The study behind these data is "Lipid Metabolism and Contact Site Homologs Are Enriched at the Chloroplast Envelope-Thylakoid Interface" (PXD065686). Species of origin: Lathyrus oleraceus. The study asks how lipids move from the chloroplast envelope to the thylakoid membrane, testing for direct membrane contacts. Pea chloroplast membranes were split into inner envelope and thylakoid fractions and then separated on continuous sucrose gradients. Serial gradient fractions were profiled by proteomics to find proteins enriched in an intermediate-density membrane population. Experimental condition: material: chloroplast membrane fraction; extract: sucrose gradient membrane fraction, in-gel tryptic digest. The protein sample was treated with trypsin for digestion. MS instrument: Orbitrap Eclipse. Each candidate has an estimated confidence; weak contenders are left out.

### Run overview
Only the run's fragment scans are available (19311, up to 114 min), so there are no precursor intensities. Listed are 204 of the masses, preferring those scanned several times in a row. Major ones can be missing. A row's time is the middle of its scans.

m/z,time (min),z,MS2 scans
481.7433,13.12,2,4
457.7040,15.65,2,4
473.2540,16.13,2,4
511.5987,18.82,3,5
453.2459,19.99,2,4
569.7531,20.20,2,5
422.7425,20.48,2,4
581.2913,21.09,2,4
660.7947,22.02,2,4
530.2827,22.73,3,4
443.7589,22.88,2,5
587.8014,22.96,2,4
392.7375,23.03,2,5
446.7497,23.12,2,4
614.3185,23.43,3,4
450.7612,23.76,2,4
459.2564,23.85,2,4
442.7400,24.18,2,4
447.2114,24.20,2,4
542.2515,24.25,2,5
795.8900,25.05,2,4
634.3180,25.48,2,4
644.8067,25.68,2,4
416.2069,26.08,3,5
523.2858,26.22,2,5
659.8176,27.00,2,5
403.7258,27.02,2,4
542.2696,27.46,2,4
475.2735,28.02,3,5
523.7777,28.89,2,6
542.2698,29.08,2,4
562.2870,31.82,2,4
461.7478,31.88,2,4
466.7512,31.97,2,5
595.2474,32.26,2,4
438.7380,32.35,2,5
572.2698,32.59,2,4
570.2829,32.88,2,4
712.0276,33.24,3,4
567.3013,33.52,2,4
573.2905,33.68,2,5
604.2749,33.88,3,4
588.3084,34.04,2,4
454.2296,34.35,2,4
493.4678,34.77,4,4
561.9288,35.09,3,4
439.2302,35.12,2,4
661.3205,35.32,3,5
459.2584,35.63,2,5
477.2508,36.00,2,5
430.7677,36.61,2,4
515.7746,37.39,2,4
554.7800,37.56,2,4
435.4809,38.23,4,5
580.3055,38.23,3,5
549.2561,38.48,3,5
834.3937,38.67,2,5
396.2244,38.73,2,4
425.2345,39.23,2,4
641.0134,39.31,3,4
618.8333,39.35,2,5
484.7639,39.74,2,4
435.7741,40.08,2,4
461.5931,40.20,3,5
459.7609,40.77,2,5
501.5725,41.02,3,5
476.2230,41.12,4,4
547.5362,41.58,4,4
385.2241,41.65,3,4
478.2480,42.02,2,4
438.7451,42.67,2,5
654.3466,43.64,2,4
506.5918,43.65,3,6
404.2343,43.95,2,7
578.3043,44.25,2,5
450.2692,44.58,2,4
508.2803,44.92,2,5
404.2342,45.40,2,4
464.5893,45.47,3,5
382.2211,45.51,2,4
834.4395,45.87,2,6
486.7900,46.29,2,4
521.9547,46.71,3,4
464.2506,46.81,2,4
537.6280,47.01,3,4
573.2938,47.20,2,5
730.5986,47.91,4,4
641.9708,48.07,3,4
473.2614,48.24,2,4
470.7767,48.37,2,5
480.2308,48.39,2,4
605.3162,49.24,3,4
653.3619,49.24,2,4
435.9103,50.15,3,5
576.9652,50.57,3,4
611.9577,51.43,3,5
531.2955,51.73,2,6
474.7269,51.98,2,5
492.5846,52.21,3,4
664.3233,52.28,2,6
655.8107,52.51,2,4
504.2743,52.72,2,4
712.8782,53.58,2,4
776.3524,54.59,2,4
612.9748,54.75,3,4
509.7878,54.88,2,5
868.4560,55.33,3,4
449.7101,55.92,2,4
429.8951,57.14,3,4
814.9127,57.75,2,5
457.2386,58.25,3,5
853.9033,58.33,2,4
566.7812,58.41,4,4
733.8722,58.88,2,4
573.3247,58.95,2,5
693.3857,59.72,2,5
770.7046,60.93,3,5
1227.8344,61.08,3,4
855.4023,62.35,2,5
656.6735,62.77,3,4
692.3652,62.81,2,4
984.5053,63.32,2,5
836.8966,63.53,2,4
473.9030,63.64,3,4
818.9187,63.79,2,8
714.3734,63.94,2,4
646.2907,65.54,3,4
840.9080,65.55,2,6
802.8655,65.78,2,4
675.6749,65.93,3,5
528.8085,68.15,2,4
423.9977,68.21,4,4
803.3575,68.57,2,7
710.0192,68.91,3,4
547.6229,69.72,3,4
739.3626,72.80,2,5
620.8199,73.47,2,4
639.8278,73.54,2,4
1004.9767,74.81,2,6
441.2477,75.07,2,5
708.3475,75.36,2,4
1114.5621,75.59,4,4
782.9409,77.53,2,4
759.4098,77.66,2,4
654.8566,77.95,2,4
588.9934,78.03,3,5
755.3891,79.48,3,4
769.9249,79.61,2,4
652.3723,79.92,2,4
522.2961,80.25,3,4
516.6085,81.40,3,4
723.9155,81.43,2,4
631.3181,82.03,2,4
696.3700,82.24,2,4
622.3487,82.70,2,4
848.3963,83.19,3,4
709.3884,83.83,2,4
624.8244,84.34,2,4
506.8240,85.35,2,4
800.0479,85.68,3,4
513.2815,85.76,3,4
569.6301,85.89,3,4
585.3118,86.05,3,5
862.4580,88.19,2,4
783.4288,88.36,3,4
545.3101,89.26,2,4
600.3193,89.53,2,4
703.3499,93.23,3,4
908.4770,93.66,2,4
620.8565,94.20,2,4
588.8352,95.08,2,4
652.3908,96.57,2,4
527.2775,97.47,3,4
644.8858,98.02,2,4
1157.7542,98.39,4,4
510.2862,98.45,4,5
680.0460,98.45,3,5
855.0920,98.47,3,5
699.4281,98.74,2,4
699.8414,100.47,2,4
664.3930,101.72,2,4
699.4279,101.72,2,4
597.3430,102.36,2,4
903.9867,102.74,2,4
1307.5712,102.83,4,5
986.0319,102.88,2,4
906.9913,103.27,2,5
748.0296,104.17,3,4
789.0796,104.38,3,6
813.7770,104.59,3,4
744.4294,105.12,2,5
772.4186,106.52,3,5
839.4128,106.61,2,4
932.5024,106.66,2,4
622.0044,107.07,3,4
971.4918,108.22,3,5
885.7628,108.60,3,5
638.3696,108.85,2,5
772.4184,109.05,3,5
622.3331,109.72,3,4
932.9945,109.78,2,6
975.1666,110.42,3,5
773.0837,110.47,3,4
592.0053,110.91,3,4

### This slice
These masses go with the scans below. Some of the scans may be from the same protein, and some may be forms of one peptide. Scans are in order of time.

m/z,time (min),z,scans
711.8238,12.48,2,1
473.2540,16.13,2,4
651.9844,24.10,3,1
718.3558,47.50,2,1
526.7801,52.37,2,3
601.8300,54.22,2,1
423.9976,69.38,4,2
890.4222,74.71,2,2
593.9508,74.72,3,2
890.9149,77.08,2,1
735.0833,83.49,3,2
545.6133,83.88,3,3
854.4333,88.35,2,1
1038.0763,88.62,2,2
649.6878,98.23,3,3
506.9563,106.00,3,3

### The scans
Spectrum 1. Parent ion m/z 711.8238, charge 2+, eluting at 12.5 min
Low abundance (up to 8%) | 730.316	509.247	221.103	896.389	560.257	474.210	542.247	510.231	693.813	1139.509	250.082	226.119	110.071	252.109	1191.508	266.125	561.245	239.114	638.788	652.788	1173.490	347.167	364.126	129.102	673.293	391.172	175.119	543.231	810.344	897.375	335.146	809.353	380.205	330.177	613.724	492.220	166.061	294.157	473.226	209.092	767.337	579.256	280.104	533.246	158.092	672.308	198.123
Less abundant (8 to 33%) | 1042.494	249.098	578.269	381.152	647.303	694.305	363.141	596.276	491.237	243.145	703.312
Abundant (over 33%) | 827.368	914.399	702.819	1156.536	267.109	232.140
Top hit: EHNKSPGYYDGR
Probability correct: 99%
Source protein: Ribulose bisphosphate carboxylase small subunit, chloroplastic 2 (RBCS2, P00869) (or a close relative)
Fragment annotation: immonium H at 110.071, y1-17 at 158.092, y1 at 175.119, y2 at 232.140, a2 at 239.114, int(NK) at 243.145, b2-18 at 249.098, int(HN) at 252.109, b2 at 267.109, int(NKS) at 330.177, y3 at 347.167, b3-18 at 363.141, b3-17 at 364.126, int(HNK) at 380.205, b3 at 381.152, b4-18 at 491.237, b4-17 at 492.220, b4 at 509.247, y4 at 510.231, b5-18 at 578.269, b5-17 at 579.256, b5 at 596.276, y11-17^2 at 638.788, y11^2 at 647.303, y5 at 673.293, prec-18^2 at 702.819, prec-17^2 at 703.312, y6 at 730.316, y7-18 at 809.353, y7-17 at 810.344, y7 at 827.368, b8-17 at 896.389, y8-17 at 897.375, y8 at 914.399, y9 at 1042.494, y10-17 at 1139.509, y10 at 1156.536, b10-18 at 1173.490, b10 at 1191.508

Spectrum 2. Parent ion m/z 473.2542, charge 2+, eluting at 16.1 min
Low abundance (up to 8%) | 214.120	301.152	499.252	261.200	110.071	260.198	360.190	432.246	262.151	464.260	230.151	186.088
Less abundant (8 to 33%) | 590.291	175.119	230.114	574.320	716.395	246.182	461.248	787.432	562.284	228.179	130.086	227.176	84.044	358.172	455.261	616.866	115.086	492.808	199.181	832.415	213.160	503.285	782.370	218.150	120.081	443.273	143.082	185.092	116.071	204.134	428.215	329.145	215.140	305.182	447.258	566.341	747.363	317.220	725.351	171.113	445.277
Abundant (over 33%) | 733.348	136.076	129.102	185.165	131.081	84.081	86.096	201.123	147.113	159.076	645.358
Top hit: SAAAAAADVAK
Probability correct: 99%
Source protein: Peroxisomal membrane protein PEX14 (KIW84_041833, A0A9D5AS74)
Fragment annotation: immonium K-17 at 84.081, y1-18 at 129.102, y1-17 at 130.086, a2 at 131.081, y1 at 147.113, b2 at 159.076, y2-17 at 201.123, int(AAA) at 214.120, y2 at 218.150, b3 at 230.114, b4 at 301.152, y3 at 317.220, int(AAAD) at 329.145, y4 at 432.246, y5 at 503.285, y6 at 574.320, y7 at 645.358, y8 at 716.395, y9 at 787.432

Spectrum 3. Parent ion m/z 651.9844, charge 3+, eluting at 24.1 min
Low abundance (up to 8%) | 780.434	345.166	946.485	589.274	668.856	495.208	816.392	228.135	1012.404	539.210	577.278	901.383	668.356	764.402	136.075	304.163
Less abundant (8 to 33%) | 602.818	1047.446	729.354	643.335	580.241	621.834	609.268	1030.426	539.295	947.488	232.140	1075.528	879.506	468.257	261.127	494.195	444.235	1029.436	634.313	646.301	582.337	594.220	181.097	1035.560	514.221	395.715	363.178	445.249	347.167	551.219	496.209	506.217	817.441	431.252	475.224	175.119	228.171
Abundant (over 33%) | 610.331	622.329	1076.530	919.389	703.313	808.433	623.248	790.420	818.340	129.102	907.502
Top hit: RVPDAAPTVQTDGGNQDGR
Probability correct: 99%
Source protein: Peroxisomal membrane protein PEX14 (KIW84_041833, A0A9D5AS74)
Fragment annotation: y1 at 175.119, int(VQ) at 228.135, y2 at 232.140, y3 at 347.167, b8-18^2 at 395.715, b9-18^2 at 445.249, b4 at 468.257, y4 at 475.224, b5 at 539.295, a6 at 582.337, y5 at 589.274, b6 at 610.331, y7 at 703.313, a8 at 780.434, b8-18 at 790.420, b8 at 808.433, y8 at 818.340, a9 at 879.506, y9-18 at 901.383, b9 at 907.502, y9 at 919.389, y10-18 at 1029.436, y10-17 at 1030.426, b10 at 1035.560, y10 at 1047.446

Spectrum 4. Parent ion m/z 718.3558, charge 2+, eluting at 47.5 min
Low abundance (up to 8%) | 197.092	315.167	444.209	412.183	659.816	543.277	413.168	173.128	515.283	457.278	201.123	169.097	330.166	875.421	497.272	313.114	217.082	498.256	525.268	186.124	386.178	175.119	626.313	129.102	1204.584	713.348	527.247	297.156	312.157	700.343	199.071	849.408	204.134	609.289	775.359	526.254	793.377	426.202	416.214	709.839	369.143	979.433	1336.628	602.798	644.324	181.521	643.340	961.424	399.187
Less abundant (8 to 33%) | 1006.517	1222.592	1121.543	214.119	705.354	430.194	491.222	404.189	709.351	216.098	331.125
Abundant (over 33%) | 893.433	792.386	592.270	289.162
Top hit: VNTDITSITSN[+0.9840]GGR
Probability correct: 98%
Source protein: Ribulose bisphosphate carboxylase small subunit, chloroplastic 2 (RBCS2, P00869) (or a close relative)
Fragment annotation: int(SI-28) at 173.128, y1 at 175.119, a2 at 186.124, b2-17 at 197.092, int(TD-18) at 199.071, int(SI) at 201.123, b2 at 214.119, int(NT) at 216.098, int(TD) at 217.082, y3 at 289.162, b3-18 at 297.156, int(TDI-18) at 312.157, int(NTD-18) at 313.114, b3 at 315.167, int(TDI) at 330.166, int(NTD) at 331.125, y4-18 at 386.178, y4 at 404.189, b4-18 at 412.183, b4-17 at 413.168, b4 at 430.194, int(NTDI) at 444.209, y5 at 491.222, a5 at 515.283, b5-18 at 525.268, b5-17 at 526.254, b5 at 543.277, y6 at 592.270, y12-18^2 at 602.798, b6-18 at 626.313, b6 at 644.324, y13-18^2 at 659.816, y7 at 705.354, prec-18^2 at 709.351, prec-17^2 at 709.839, b7-18 at 713.348, y8-17 at 775.359, y8 at 792.386, y9-18 at 875.421, y9 at 893.433, y10 at 1006.517, y11 at 1121.543, y12 at 1222.592, y13 at 1336.628

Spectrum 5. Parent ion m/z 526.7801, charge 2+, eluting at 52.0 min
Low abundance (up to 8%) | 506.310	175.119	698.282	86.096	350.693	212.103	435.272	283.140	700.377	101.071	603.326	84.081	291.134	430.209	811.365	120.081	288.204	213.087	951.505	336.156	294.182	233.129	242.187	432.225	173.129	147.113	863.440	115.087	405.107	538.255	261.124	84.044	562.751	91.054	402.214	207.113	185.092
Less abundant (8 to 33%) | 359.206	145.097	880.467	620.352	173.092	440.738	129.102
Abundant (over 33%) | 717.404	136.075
Top hit: TAYPNAFIR
Probability correct: 99%
Source protein: a variant or close relative of Ribulose bisphosphate carboxylase small subunit, chloroplastic 2 (RBCS2, P00869)
Fragment annotation: immonium L/I at 86.096, immonium F at 120.081, immonium Y at 136.075, a2 at 145.097, b2 at 173.092, y1 at 175.119, int(PN) at 212.103, int(YP-28) at 233.129, int(YP) at 261.124, int(PNA) at 283.140, y2 at 288.204, b3 at 336.156, y6-17^2 at 350.693, y6^2 at 359.206, int(PNAF) at 430.209, y7-17^2 at 432.225, y3 at 435.272, y7^2 at 440.738, y4 at 506.310, y5-17 at 603.326, y5 at 620.352, y6-17 at 700.377, y6 at 717.404, y7-17 at 863.440, y7 at 880.467, y8 at 951.505

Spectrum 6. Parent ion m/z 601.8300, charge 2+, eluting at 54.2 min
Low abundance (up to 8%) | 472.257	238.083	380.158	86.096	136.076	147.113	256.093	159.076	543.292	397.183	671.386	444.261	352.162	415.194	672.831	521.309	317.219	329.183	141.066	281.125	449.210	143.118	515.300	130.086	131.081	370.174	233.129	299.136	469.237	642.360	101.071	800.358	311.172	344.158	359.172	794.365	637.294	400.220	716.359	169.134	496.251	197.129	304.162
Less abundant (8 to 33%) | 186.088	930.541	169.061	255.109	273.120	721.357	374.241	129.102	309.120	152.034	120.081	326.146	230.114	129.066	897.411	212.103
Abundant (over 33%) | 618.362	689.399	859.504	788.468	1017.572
Top hit: GQSAAVAPFGGLK
Probability correct: 99%
Source protein: Ribulose bisphosphate carboxylase small subunit, chloroplastic 2 (RBCS2, P00869)
Fragment annotation: immonium L/I at 86.096, immonium Q at 101.071, immonium F at 120.081, y1-18 at 129.102, y1-17 at 130.086, int(SA-28) at 131.081, int(SA-18) at 141.066, y1 at 147.113, int(SA) at 159.076, b2-17 at 169.061, b2 at 186.088, int(SAA-18) at 212.103, int(SAA) at 230.114, b3-18 at 255.109, b3-17 at 256.093, b3 at 273.120, y3 at 317.219, b4-18 at 326.146, int(SAAV) at 329.183, b4 at 344.158, int(PFGG) at 359.172, y4 at 374.241, b5-18 at 397.183, b5 at 415.194, int(PFGGL) at 472.257, b6-18 at 496.251, y5 at 521.309, y6 at 618.362, y7 at 689.399, y8 at 788.468, y9 at 859.504, y10 at 930.541, y11 at 1017.572

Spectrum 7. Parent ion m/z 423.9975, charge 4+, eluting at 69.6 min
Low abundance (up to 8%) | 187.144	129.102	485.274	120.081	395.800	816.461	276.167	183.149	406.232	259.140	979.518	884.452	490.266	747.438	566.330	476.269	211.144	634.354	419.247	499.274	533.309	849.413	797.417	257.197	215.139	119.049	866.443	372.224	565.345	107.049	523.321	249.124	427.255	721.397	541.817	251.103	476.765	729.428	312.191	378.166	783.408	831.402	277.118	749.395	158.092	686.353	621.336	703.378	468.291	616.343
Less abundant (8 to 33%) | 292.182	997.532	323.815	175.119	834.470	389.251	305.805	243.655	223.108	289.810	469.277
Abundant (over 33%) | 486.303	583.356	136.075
Top hit: KKFETLSYLPPLTR
Probability correct: 99%
Source protein: Ribulose bisphosphate carboxylase small subunit, chloroplastic 2 (RBCS2, P00869) (or a close relative)
Fragment annotation: immonium F at 120.081, b2^2 at 129.102, immonium Y at 136.075, y1-17 at 158.092, y1 at 175.119, int(LP-28) at 183.149, int(TL-28) at 187.144, int(LP) at 211.144, int(TL) at 215.139, int(SY-28) at 223.108, y4^2 at 243.655, int(FE-28) at 249.124, int(SY) at 251.103, b2 at 257.197, y2-17 at 259.140, y2 at 276.167, int(FE) at 277.118, y5^2 at 292.182, int(PLT) at 312.191, y3-17 at 372.224, int(FET) at 378.166, y3 at 389.251, y4-18 at 468.291, y4-17 at 469.277, y4 at 486.303, b8-18^2 at 490.266, b8^2 at 499.274, b4 at 533.309, y5-18 at 565.345, y5-17 at 566.330, y5 at 583.356, b5-18 at 616.343, b5 at 634.354, b6-18 at 729.428, b6 at 747.438, b7-18 at 816.461, b7 at 834.470, b8-18 at 979.518, b8 at 997.532

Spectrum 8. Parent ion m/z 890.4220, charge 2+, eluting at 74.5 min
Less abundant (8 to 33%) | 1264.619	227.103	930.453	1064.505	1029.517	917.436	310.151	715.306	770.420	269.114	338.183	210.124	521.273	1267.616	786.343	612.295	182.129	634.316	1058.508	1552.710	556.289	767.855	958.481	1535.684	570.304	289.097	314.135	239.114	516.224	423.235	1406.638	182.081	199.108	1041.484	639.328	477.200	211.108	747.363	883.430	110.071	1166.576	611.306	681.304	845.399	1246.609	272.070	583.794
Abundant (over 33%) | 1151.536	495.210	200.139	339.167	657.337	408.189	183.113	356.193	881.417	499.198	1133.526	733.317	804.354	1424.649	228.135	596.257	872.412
Top hit: QVQC[+57.0215]ISFIAHTPESY
Probability correct: 99%
Source protein: Ribulose bisphosphate carboxylase small subunit, chloroplastic 2 (RBCS2, P00869) (or a close relative)
Fragment annotation: immonium H at 110.071, y1 at 182.081, int(TP) at 199.108, a2 at 200.139, b2-18 at 210.124, b2-17 at 211.108, int(PE) at 227.103, b2 at 228.135, int(HT) at 239.114, y2 at 269.114, int(QC[+57.0215]) at 289.097, int(AHT) at 310.151, int(PES) at 314.135, b3-18 at 338.183, b3-17 at 339.167, b3 at 356.193, int(IAHT) at 423.235, y4-18 at 477.200, y4 at 495.210, b4-17 at 499.198, b4 at 516.224, b10-18^2 at 583.794, y5 at 596.257, b11-18^2 at 634.316, y6-18 at 715.306, y6 at 733.317, b13-18^2 at 747.363, y13-18^2 at 767.855, y7-18 at 786.343, y7 at 804.354, b7-18 at 845.399, prec-18^2 at 881.417, y8 at 917.436, b8-18 at 958.481, b9-18 at 1029.517, y9 at 1064.505, y10-18 at 1133.526, y10 at 1151.536, b10-18 at 1166.576, y11-18 at 1246.609, y11 at 1264.619, b11-18 at 1267.616, y12-18 at 1406.638, y12 at 1424.649, y13-17 at 1535.684, y13 at 1552.710

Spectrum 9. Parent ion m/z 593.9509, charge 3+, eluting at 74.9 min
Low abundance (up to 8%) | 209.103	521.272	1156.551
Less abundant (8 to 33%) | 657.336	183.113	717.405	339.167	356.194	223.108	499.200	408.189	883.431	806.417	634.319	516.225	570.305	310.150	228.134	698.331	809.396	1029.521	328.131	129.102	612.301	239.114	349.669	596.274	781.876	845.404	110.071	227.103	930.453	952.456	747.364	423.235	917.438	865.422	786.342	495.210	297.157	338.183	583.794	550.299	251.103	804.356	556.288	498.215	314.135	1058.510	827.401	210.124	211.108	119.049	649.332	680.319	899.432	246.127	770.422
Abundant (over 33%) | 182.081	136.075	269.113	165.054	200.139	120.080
The same neutral mass as scan 8, in a different charge state and at about the same time. Recurring here: scan 8's b2, b3, b4, y1, y2, y4, y7 and y8.
Top hit: QVQC[+57.0215]ISFIAHTPESY
Probability correct: 99%
Source protein: Ribulose bisphosphate carboxylase small subunit, chloroplastic 2 (RBCS2, P00869) (or a close relative)
Fragment annotation: immonium H at 110.071, immonium F at 120.080, immonium Y at 136.075, y1 at 182.081, a2 at 200.139, int(AH) at 209.103, b2-18 at 210.124, b2-17 at 211.108, int(PE) at 227.103, b2 at 228.134, int(HT) at 239.114, y2-18 at 251.103, y2 at 269.113, int(AHT) at 310.150, int(PES) at 314.135, b3-18 at 338.183, b3-17 at 339.167, b3 at 356.194, int(IAHT) at 423.235, y4 at 495.210, b4-18 at 498.215, b4-17 at 499.200, b4 at 516.225, b10-18^2 at 583.794, b11-18^2 at 634.319, b6-18 at 698.331, b13-18^2 at 747.364, y7-18 at 786.342, y7 at 804.356, b7-18 at 845.404, y8-18 at 899.432, y8 at 917.438, b9-18 at 1029.521

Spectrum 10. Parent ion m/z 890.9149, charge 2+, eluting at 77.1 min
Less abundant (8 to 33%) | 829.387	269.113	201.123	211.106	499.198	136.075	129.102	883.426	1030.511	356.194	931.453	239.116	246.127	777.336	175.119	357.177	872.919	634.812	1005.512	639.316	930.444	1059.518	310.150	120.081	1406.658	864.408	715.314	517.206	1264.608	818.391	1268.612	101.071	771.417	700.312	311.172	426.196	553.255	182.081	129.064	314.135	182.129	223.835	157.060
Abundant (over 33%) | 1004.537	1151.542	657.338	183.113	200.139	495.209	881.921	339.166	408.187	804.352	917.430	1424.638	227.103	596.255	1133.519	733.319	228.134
Compared with scan 9, the neutral mass is about 0.98 Da heavier. Shared peaks include that scan's y1, y2, y4, y7 and y8. Moved by the same mass: that scan's b3 to 357.177, b4 to 517.206.
Top hit: Q[+0.9840]VQC[+57.0215]ISFIAHTPESY
Probability correct: 90%
Next best: QVQ[+0.9840]C[+57.0215]ISFIAHTPESY (prob. 10%)
Source protein: Ribulose bisphosphate carboxylase small subunit, chloroplastic 2 (RBCS2, P00869) (or a close relative)
Fragment annotation for the leading candidate: immonium Q at 101.071, immonium F at 120.081, immonium Y at 136.075, y1 at 182.081, int(VQ-28) at 200.139, a2 at 201.123, b2-18 at 211.106, int(PE) at 227.103, int(VQ) at 228.134, int(HT) at 239.116, y2 at 269.113, int(AHT) at 310.150, int(PES) at 314.135, b3-18 at 339.166, b3 at 357.177, y4 at 495.209, b4-18 at 499.198, b4 at 517.206, y5 at 596.255, b11-18^2 at 634.812, y6-18 at 715.314, y6 at 733.319, y7 at 804.352, prec-18^2 at 881.921, y8 at 917.430, b9-18 at 1030.511, y10-18 at 1133.519, y10 at 1151.542, y11 at 1264.608, b11-18 at 1268.612, y12-18 at 1406.658, y12 at 1424.638

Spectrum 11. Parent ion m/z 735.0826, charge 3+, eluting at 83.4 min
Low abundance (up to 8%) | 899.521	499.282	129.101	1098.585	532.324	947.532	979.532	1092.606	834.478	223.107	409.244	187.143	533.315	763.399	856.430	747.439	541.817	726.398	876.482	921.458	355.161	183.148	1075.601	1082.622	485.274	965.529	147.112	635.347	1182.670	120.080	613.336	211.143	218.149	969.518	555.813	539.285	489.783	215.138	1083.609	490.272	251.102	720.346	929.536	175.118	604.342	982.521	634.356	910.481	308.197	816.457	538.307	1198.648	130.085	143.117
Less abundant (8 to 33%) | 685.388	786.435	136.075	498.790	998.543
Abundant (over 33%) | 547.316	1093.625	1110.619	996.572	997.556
Top hit: KKFETLSYLPPLTPEQLAK
Probability correct: 99%
Source protein: a variant or close relative of Ribulose bisphosphate carboxylase small subunit, chloroplastic 2 (RBCS2, P00869)
Fragment annotation: immonium F at 120.080, b2^2 at 129.101, y1-17 at 130.085, immonium Y at 136.075, y1 at 147.112, int(LP-28) at 183.148, int(TL-28) at 187.143, int(LP) at 211.143, int(TL) at 215.138, y2 at 218.149, int(SY-28) at 223.107, int(SY) at 251.102, int(LPP) at 308.197, int(PEQ) at 355.161, int(PPLT) at 409.244, y9-18^2 at 489.783, y9^2 at 498.790, y10-18^2 at 538.307, int(PEQLA) at 539.285, y10^2 at 547.316, b9^2 at 555.813, b10^2 at 604.342, b5 at 634.356, y6 at 685.388, b6 at 747.439, y7 at 786.435, b7-18 at 816.457, b7 at 834.478, y8 at 899.521, b8-18 at 979.532, y9 at 996.572, a9 at 1082.622, b9-18 at 1092.606, y10 at 1093.625, b9 at 1110.619

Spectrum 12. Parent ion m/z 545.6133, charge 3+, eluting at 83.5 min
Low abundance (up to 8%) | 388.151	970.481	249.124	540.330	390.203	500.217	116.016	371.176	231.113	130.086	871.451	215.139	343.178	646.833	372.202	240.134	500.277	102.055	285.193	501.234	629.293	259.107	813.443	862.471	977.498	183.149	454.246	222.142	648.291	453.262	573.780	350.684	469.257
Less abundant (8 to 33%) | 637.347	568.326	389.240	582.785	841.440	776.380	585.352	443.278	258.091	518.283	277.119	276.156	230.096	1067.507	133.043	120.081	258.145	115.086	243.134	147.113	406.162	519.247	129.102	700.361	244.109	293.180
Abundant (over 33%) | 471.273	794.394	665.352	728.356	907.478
Top hit: KGWVPC[+57.0215]LEFELEK
Probability correct: 99%
Source protein: Ribulose bisphosphate carboxylase small subunit, chloroplastic 2 (RBCS2, P00869) (or a close relative)
Fragment annotation: immonium E at 102.055, immonium F at 120.081, y1-18 at 129.102, y1-17 at 130.086, immonium C(cam) at 133.043, y1 at 147.113, int(LE-28) at 215.139, int(PC[+57.0215]-28) at 230.096, int(LE) at 243.134, int(GW) at 244.109, int(EF-28) at 249.124, int(PC[+57.0215]) at 258.091, y2-18 at 258.145, int(EF-18) at 259.107, y2 at 276.156, int(EF) at 277.119, int(GWV) at 343.178, int(PC[+57.0215]L) at 371.176, b3 at 372.202, int(EFE-18) at 388.151, y3 at 389.240, int(LEF) at 390.203, int(EFE) at 406.162, a4 at 443.278, b4-18 at 453.262, y7^2 at 454.246, b4 at 471.273, int(PC[+57.0215]LE) at 500.217, y4-18 at 500.277, y4 at 518.283, int(LEFE) at 519.247, a5 at 540.330, b5 at 568.326, y9-18^2 at 573.780, y9^2 at 582.785, y5 at 665.352, a6 at 700.361, b6 at 728.356, y6-18 at 776.380, y6 at 794.394, a7 at 813.443, b7 at 841.440, y7 at 907.478, b8 at 970.481, y8 at 1067.507

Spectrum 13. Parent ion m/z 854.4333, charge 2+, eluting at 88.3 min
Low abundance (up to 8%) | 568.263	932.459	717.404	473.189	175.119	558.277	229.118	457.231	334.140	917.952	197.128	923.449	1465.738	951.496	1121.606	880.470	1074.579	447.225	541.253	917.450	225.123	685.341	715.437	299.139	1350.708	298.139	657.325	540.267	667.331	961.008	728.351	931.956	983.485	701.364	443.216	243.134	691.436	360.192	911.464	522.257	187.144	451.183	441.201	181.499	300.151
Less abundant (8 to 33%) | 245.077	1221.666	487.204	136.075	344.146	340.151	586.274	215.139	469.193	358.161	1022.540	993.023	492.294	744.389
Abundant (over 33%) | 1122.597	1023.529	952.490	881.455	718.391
Top hit: ELDEVVAAYPQ[+0.9840]AFVR
Probability correct: 95%
Source protein: Ribulose bisphosphate carboxylase small subunit, chloroplastic 2 (RBCS2, P00869) (or a close relative)
Fragment annotation: immonium Y at 136.075, y1 at 175.119, a2 at 215.139, b2-18 at 225.123, int(LD) at 229.118, b2 at 243.134, int(DE) at 245.077, int(PQ[+0.9840]A) at 298.139, b3-18 at 340.151, int(DEV) at 344.146, b3 at 358.161, int(DEVV) at 443.216, int(Q[+0.9840]AFV) at 447.225, int(LDEV) at 457.231, b4-18 at 469.193, b4 at 487.204, y4 at 492.294, a5 at 558.277, b5-18 at 568.263, b5 at 586.274, b6-18 at 667.331, b6 at 685.341, y6-17 at 701.364, y6 at 718.391, y7 at 881.455, y8 at 952.490, y9 at 1023.529, y10 at 1122.597, y11 at 1221.666, y12 at 1350.708, y13 at 1465.738

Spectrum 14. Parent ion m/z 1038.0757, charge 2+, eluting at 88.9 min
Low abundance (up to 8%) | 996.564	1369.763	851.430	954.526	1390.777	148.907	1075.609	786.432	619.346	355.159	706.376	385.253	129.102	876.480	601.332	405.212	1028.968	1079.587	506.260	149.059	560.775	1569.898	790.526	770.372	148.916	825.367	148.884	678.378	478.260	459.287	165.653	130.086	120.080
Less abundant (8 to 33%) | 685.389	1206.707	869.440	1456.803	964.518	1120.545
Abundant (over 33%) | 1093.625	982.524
Against scan 11, the neutral mass is about 128.09 Da lighter. The peaks in common include that scan's y6, y7, y9 and y10. Moved by the same mass: scan 11's b5 to 506.260 (b4 here), b6 to 619.346 (b5 here), b7 to 706.376 (b6 here), b9 to 982.524 (b8 here).
Top hit: KFETLSYLPPLTPEQLAK
Probability correct: 99%
Source protein: a variant or close relative of Ribulose bisphosphate carboxylase small subunit, chloroplastic 2 (RBCS2, P00869)
Fragment annotation: immonium F at 120.080, y1-18 at 129.102, y1-17 at 130.086, int(PEQ) at 355.159, b3 at 405.212, y4 at 459.287, b4 at 506.260, b5-18 at 601.332, b5 at 619.346, a6 at 678.378, y6 at 685.389, b6 at 706.376, y7 at 786.432, b7-18 at 851.430, b7 at 869.440, a8 at 954.526, b8-18 at 964.518, b8 at 982.524, y9 at 996.564, y10-18 at 1075.609, b9 at 1079.587, y10 at 1093.625, y11 at 1206.707, y12 at 1369.763, b12 at 1390.777, y13 at 1456.803, y14 at 1569.898

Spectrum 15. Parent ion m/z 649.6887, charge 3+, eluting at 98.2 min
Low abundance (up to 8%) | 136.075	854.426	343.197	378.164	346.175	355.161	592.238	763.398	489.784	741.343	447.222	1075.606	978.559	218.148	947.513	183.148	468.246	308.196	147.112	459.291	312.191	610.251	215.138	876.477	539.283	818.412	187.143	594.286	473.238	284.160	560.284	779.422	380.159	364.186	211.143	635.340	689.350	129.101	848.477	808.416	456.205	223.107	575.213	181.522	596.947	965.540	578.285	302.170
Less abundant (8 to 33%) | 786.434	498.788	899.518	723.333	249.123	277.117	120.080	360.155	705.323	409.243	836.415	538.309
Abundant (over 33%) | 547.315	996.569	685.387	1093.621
Compared with scan 14, the neutral mass is about 128.09 Da lighter. Recurring here: that scan's y4, y6, y7, y9 and y10. Moved by the same mass: that scan's b3 to 277.117 (b2 here), b4 to 378.164 (b3 here), b6 to 578.285 (b5 here), b7 to 741.343 (b6 here), b8 to 854.426 (b7 here).
Top hit: FETLSYLPPLTPEQLAK
Probability correct: 99%
Source protein: a variant or close relative of Ribulose bisphosphate carboxylase small subunit, chloroplastic 2 (RBCS2, P00869)
Fragment annotation: immonium F at 120.080, y1-18 at 129.101, immonium Y at 136.075, y1 at 147.112, int(LP-28) at 183.148, int(TL-28) at 187.143, int(LP) at 211.143, int(TL) at 215.138, y2 at 218.148, a2 at 249.123, b2 at 277.117, int(TLS-18) at 284.160, int(TLS) at 302.170, int(LPP) at 308.196, int(PLT) at 312.191, y6^2 at 343.197, int(LSY-18) at 346.175, int(PEQ) at 355.161, b3-18 at 360.155, int(LSY) at 364.186, b3 at 378.164, int(PPLT) at 409.243, int(TPEQ) at 456.205, y4 at 459.291, int(PEQL) at 468.246, b4-18 at 473.238, y9-18^2 at 489.784, y9^2 at 498.788, y10-18^2 at 538.309, int(PEQLA) at 539.283, y10^2 at 547.315, b5 at 578.285, int(PPLTPE) at 635.340, y6 at 685.387, b6-18 at 723.333, b6 at 741.343, y7 at 786.434, b7-18 at 836.415, b7 at 854.426, y8 at 899.518, y9-18 at 978.559, y9 at 996.569, y10-18 at 1075.606, y10 at 1093.621

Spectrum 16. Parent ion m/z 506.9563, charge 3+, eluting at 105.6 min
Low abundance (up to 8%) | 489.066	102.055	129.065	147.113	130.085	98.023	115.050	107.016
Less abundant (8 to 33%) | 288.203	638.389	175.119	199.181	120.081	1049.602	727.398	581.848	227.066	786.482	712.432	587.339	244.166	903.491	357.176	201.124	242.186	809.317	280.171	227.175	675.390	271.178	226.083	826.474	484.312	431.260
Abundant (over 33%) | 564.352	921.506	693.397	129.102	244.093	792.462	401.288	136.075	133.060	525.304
Top hit: DQLLKEVEYLLR
Probability correct: 99%
Source protein: Ribulose bisphosphate carboxylase small subunit, chloroplastic 2 (RBCS2, P00869) (or a close relative)
Fragment annotation: immonium E at 102.055, immonium Y at 136.075, y1 at 175.119, int(LL-28) at 199.181, b2-18 at 226.083, b2-17 at 227.066, int(LL) at 227.175, int(LK) at 242.186, b2 at 244.093, y2-17 at 271.178, y2 at 288.203, b3 at 357.176, y3 at 401.288, int(LLKE) at 484.312, y8^2 at 525.304, y4 at 564.352, y9^2 at 581.848, y10^2 at 638.389, y5-18 at 675.390, y5 at 693.397, b6 at 727.398, y6 at 792.462, b7 at 826.474, y7-18 at 903.491, y7 at 921.506, y8 at 1049.602

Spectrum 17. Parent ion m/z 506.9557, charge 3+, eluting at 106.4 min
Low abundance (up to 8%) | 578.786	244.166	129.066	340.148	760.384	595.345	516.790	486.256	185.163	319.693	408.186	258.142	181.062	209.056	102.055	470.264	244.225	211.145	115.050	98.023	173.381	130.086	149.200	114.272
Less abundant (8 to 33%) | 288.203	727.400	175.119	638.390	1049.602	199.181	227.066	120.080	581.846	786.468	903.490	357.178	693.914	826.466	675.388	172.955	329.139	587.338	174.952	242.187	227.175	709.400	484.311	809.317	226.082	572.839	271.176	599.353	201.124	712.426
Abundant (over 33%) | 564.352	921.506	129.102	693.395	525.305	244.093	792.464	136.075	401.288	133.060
The same precursor as scan 16. The peaks in common include that scan's y4, y5, y6, y7, y8, y8^2, y9^2 and y10^2.
Top hit: DQLLKEVEYLLR
Probability correct: 99%
Source protein: Ribulose bisphosphate carboxylase small subunit, chloroplastic 2 (RBCS2, P00869) (or a close relative)
Fragment annotation: immonium E at 102.055, immonium Y at 136.075, y1 at 175.119, int(LL-28) at 199.181, b2-18 at 226.082, b2-17 at 227.066, int(LL) at 227.175, int(LK) at 242.187, b2 at 244.093, y2-17 at 271.176, y2 at 288.203, b3-17 at 340.148, b3 at 357.178, y3 at 401.288, b4 at 470.264, int(LLKE) at 484.311, int(KEVE) at 486.256, y8-17^2 at 516.790, y8^2 at 525.305, y4 at 564.352, y9-18^2 at 572.839, y9^2 at 581.846, y10^2 at 638.390, y5-18 at 675.388, y5 at 693.395, b6 at 727.400, y6 at 792.464, b7 at 826.466, y7-18 at 903.490, y7 at 921.506, y8 at 1049.602

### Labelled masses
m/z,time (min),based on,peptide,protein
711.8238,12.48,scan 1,EHNKSPGYYDGR,RBCS2 (or a close relative)
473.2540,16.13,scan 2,SAAAAAADVAK,Peroxisomal membrane protein PEX14 (A0A9D5AS74)
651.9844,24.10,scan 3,RVPDAAPTVQTDGGNQDGR,Peroxisomal membrane protein PEX14 (A0A9D5AS74)
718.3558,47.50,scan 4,VNTDITSITSN[+0.9840]GGR,RBCS2 (or a close relative)
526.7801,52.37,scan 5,TAYPNAFIR,a variant or close relative of RBCS2
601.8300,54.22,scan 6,GQSAAVAPFGGLK,RBCS2
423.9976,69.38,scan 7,KKFETLSYLPPLTR,RBCS2 (or a close relative)
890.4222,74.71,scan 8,QVQC[+57.0215]ISFIAHTPESY,RBCS2 (or a close relative)
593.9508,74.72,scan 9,QVQC[+57.0215]ISFIAHTPESY,RBCS2 (or a close relative)
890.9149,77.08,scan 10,Q[+0.9840]VQC[+57.0215]ISFIAHTPESY (site uncertain),RBCS2 (or a close relative)
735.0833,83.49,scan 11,KKFETLSYLPPLTPEQLAK,a variant or close relative of RBCS2
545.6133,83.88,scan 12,KGWVPC[+57.0215]LEFELEK,RBCS2 (or a close relative)
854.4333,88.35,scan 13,ELDEVVAAYPQ[+0.9840]AFVR,RBCS2 (or a close relative)
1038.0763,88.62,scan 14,KFETLSYLPPLTPEQLAK,a variant or close relative of RBCS2
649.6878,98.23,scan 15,FETLSYLPPLTPEQLAK,a variant or close relative of RBCS2
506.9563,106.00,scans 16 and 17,DQLLKEVEYLLR,RBCS2 (or a close relative)

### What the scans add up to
- Scans 1, 4, 5, 6, 7, 8, 9, 10, 11, 12, 13, 14, 15, 16 and 17: 12 peptides of Ribulose bisphosphate carboxylase small subunit, chloroplastic 2 (RBCS2, P00869) or of its close relatives.
- Scans 2 and 3: 2 peptides of Peroxisomal membrane protein PEX14 (KIW84_041833, A0A9D5AS74). These scans cover residues 102-120 and 224-234 of its 523 residues.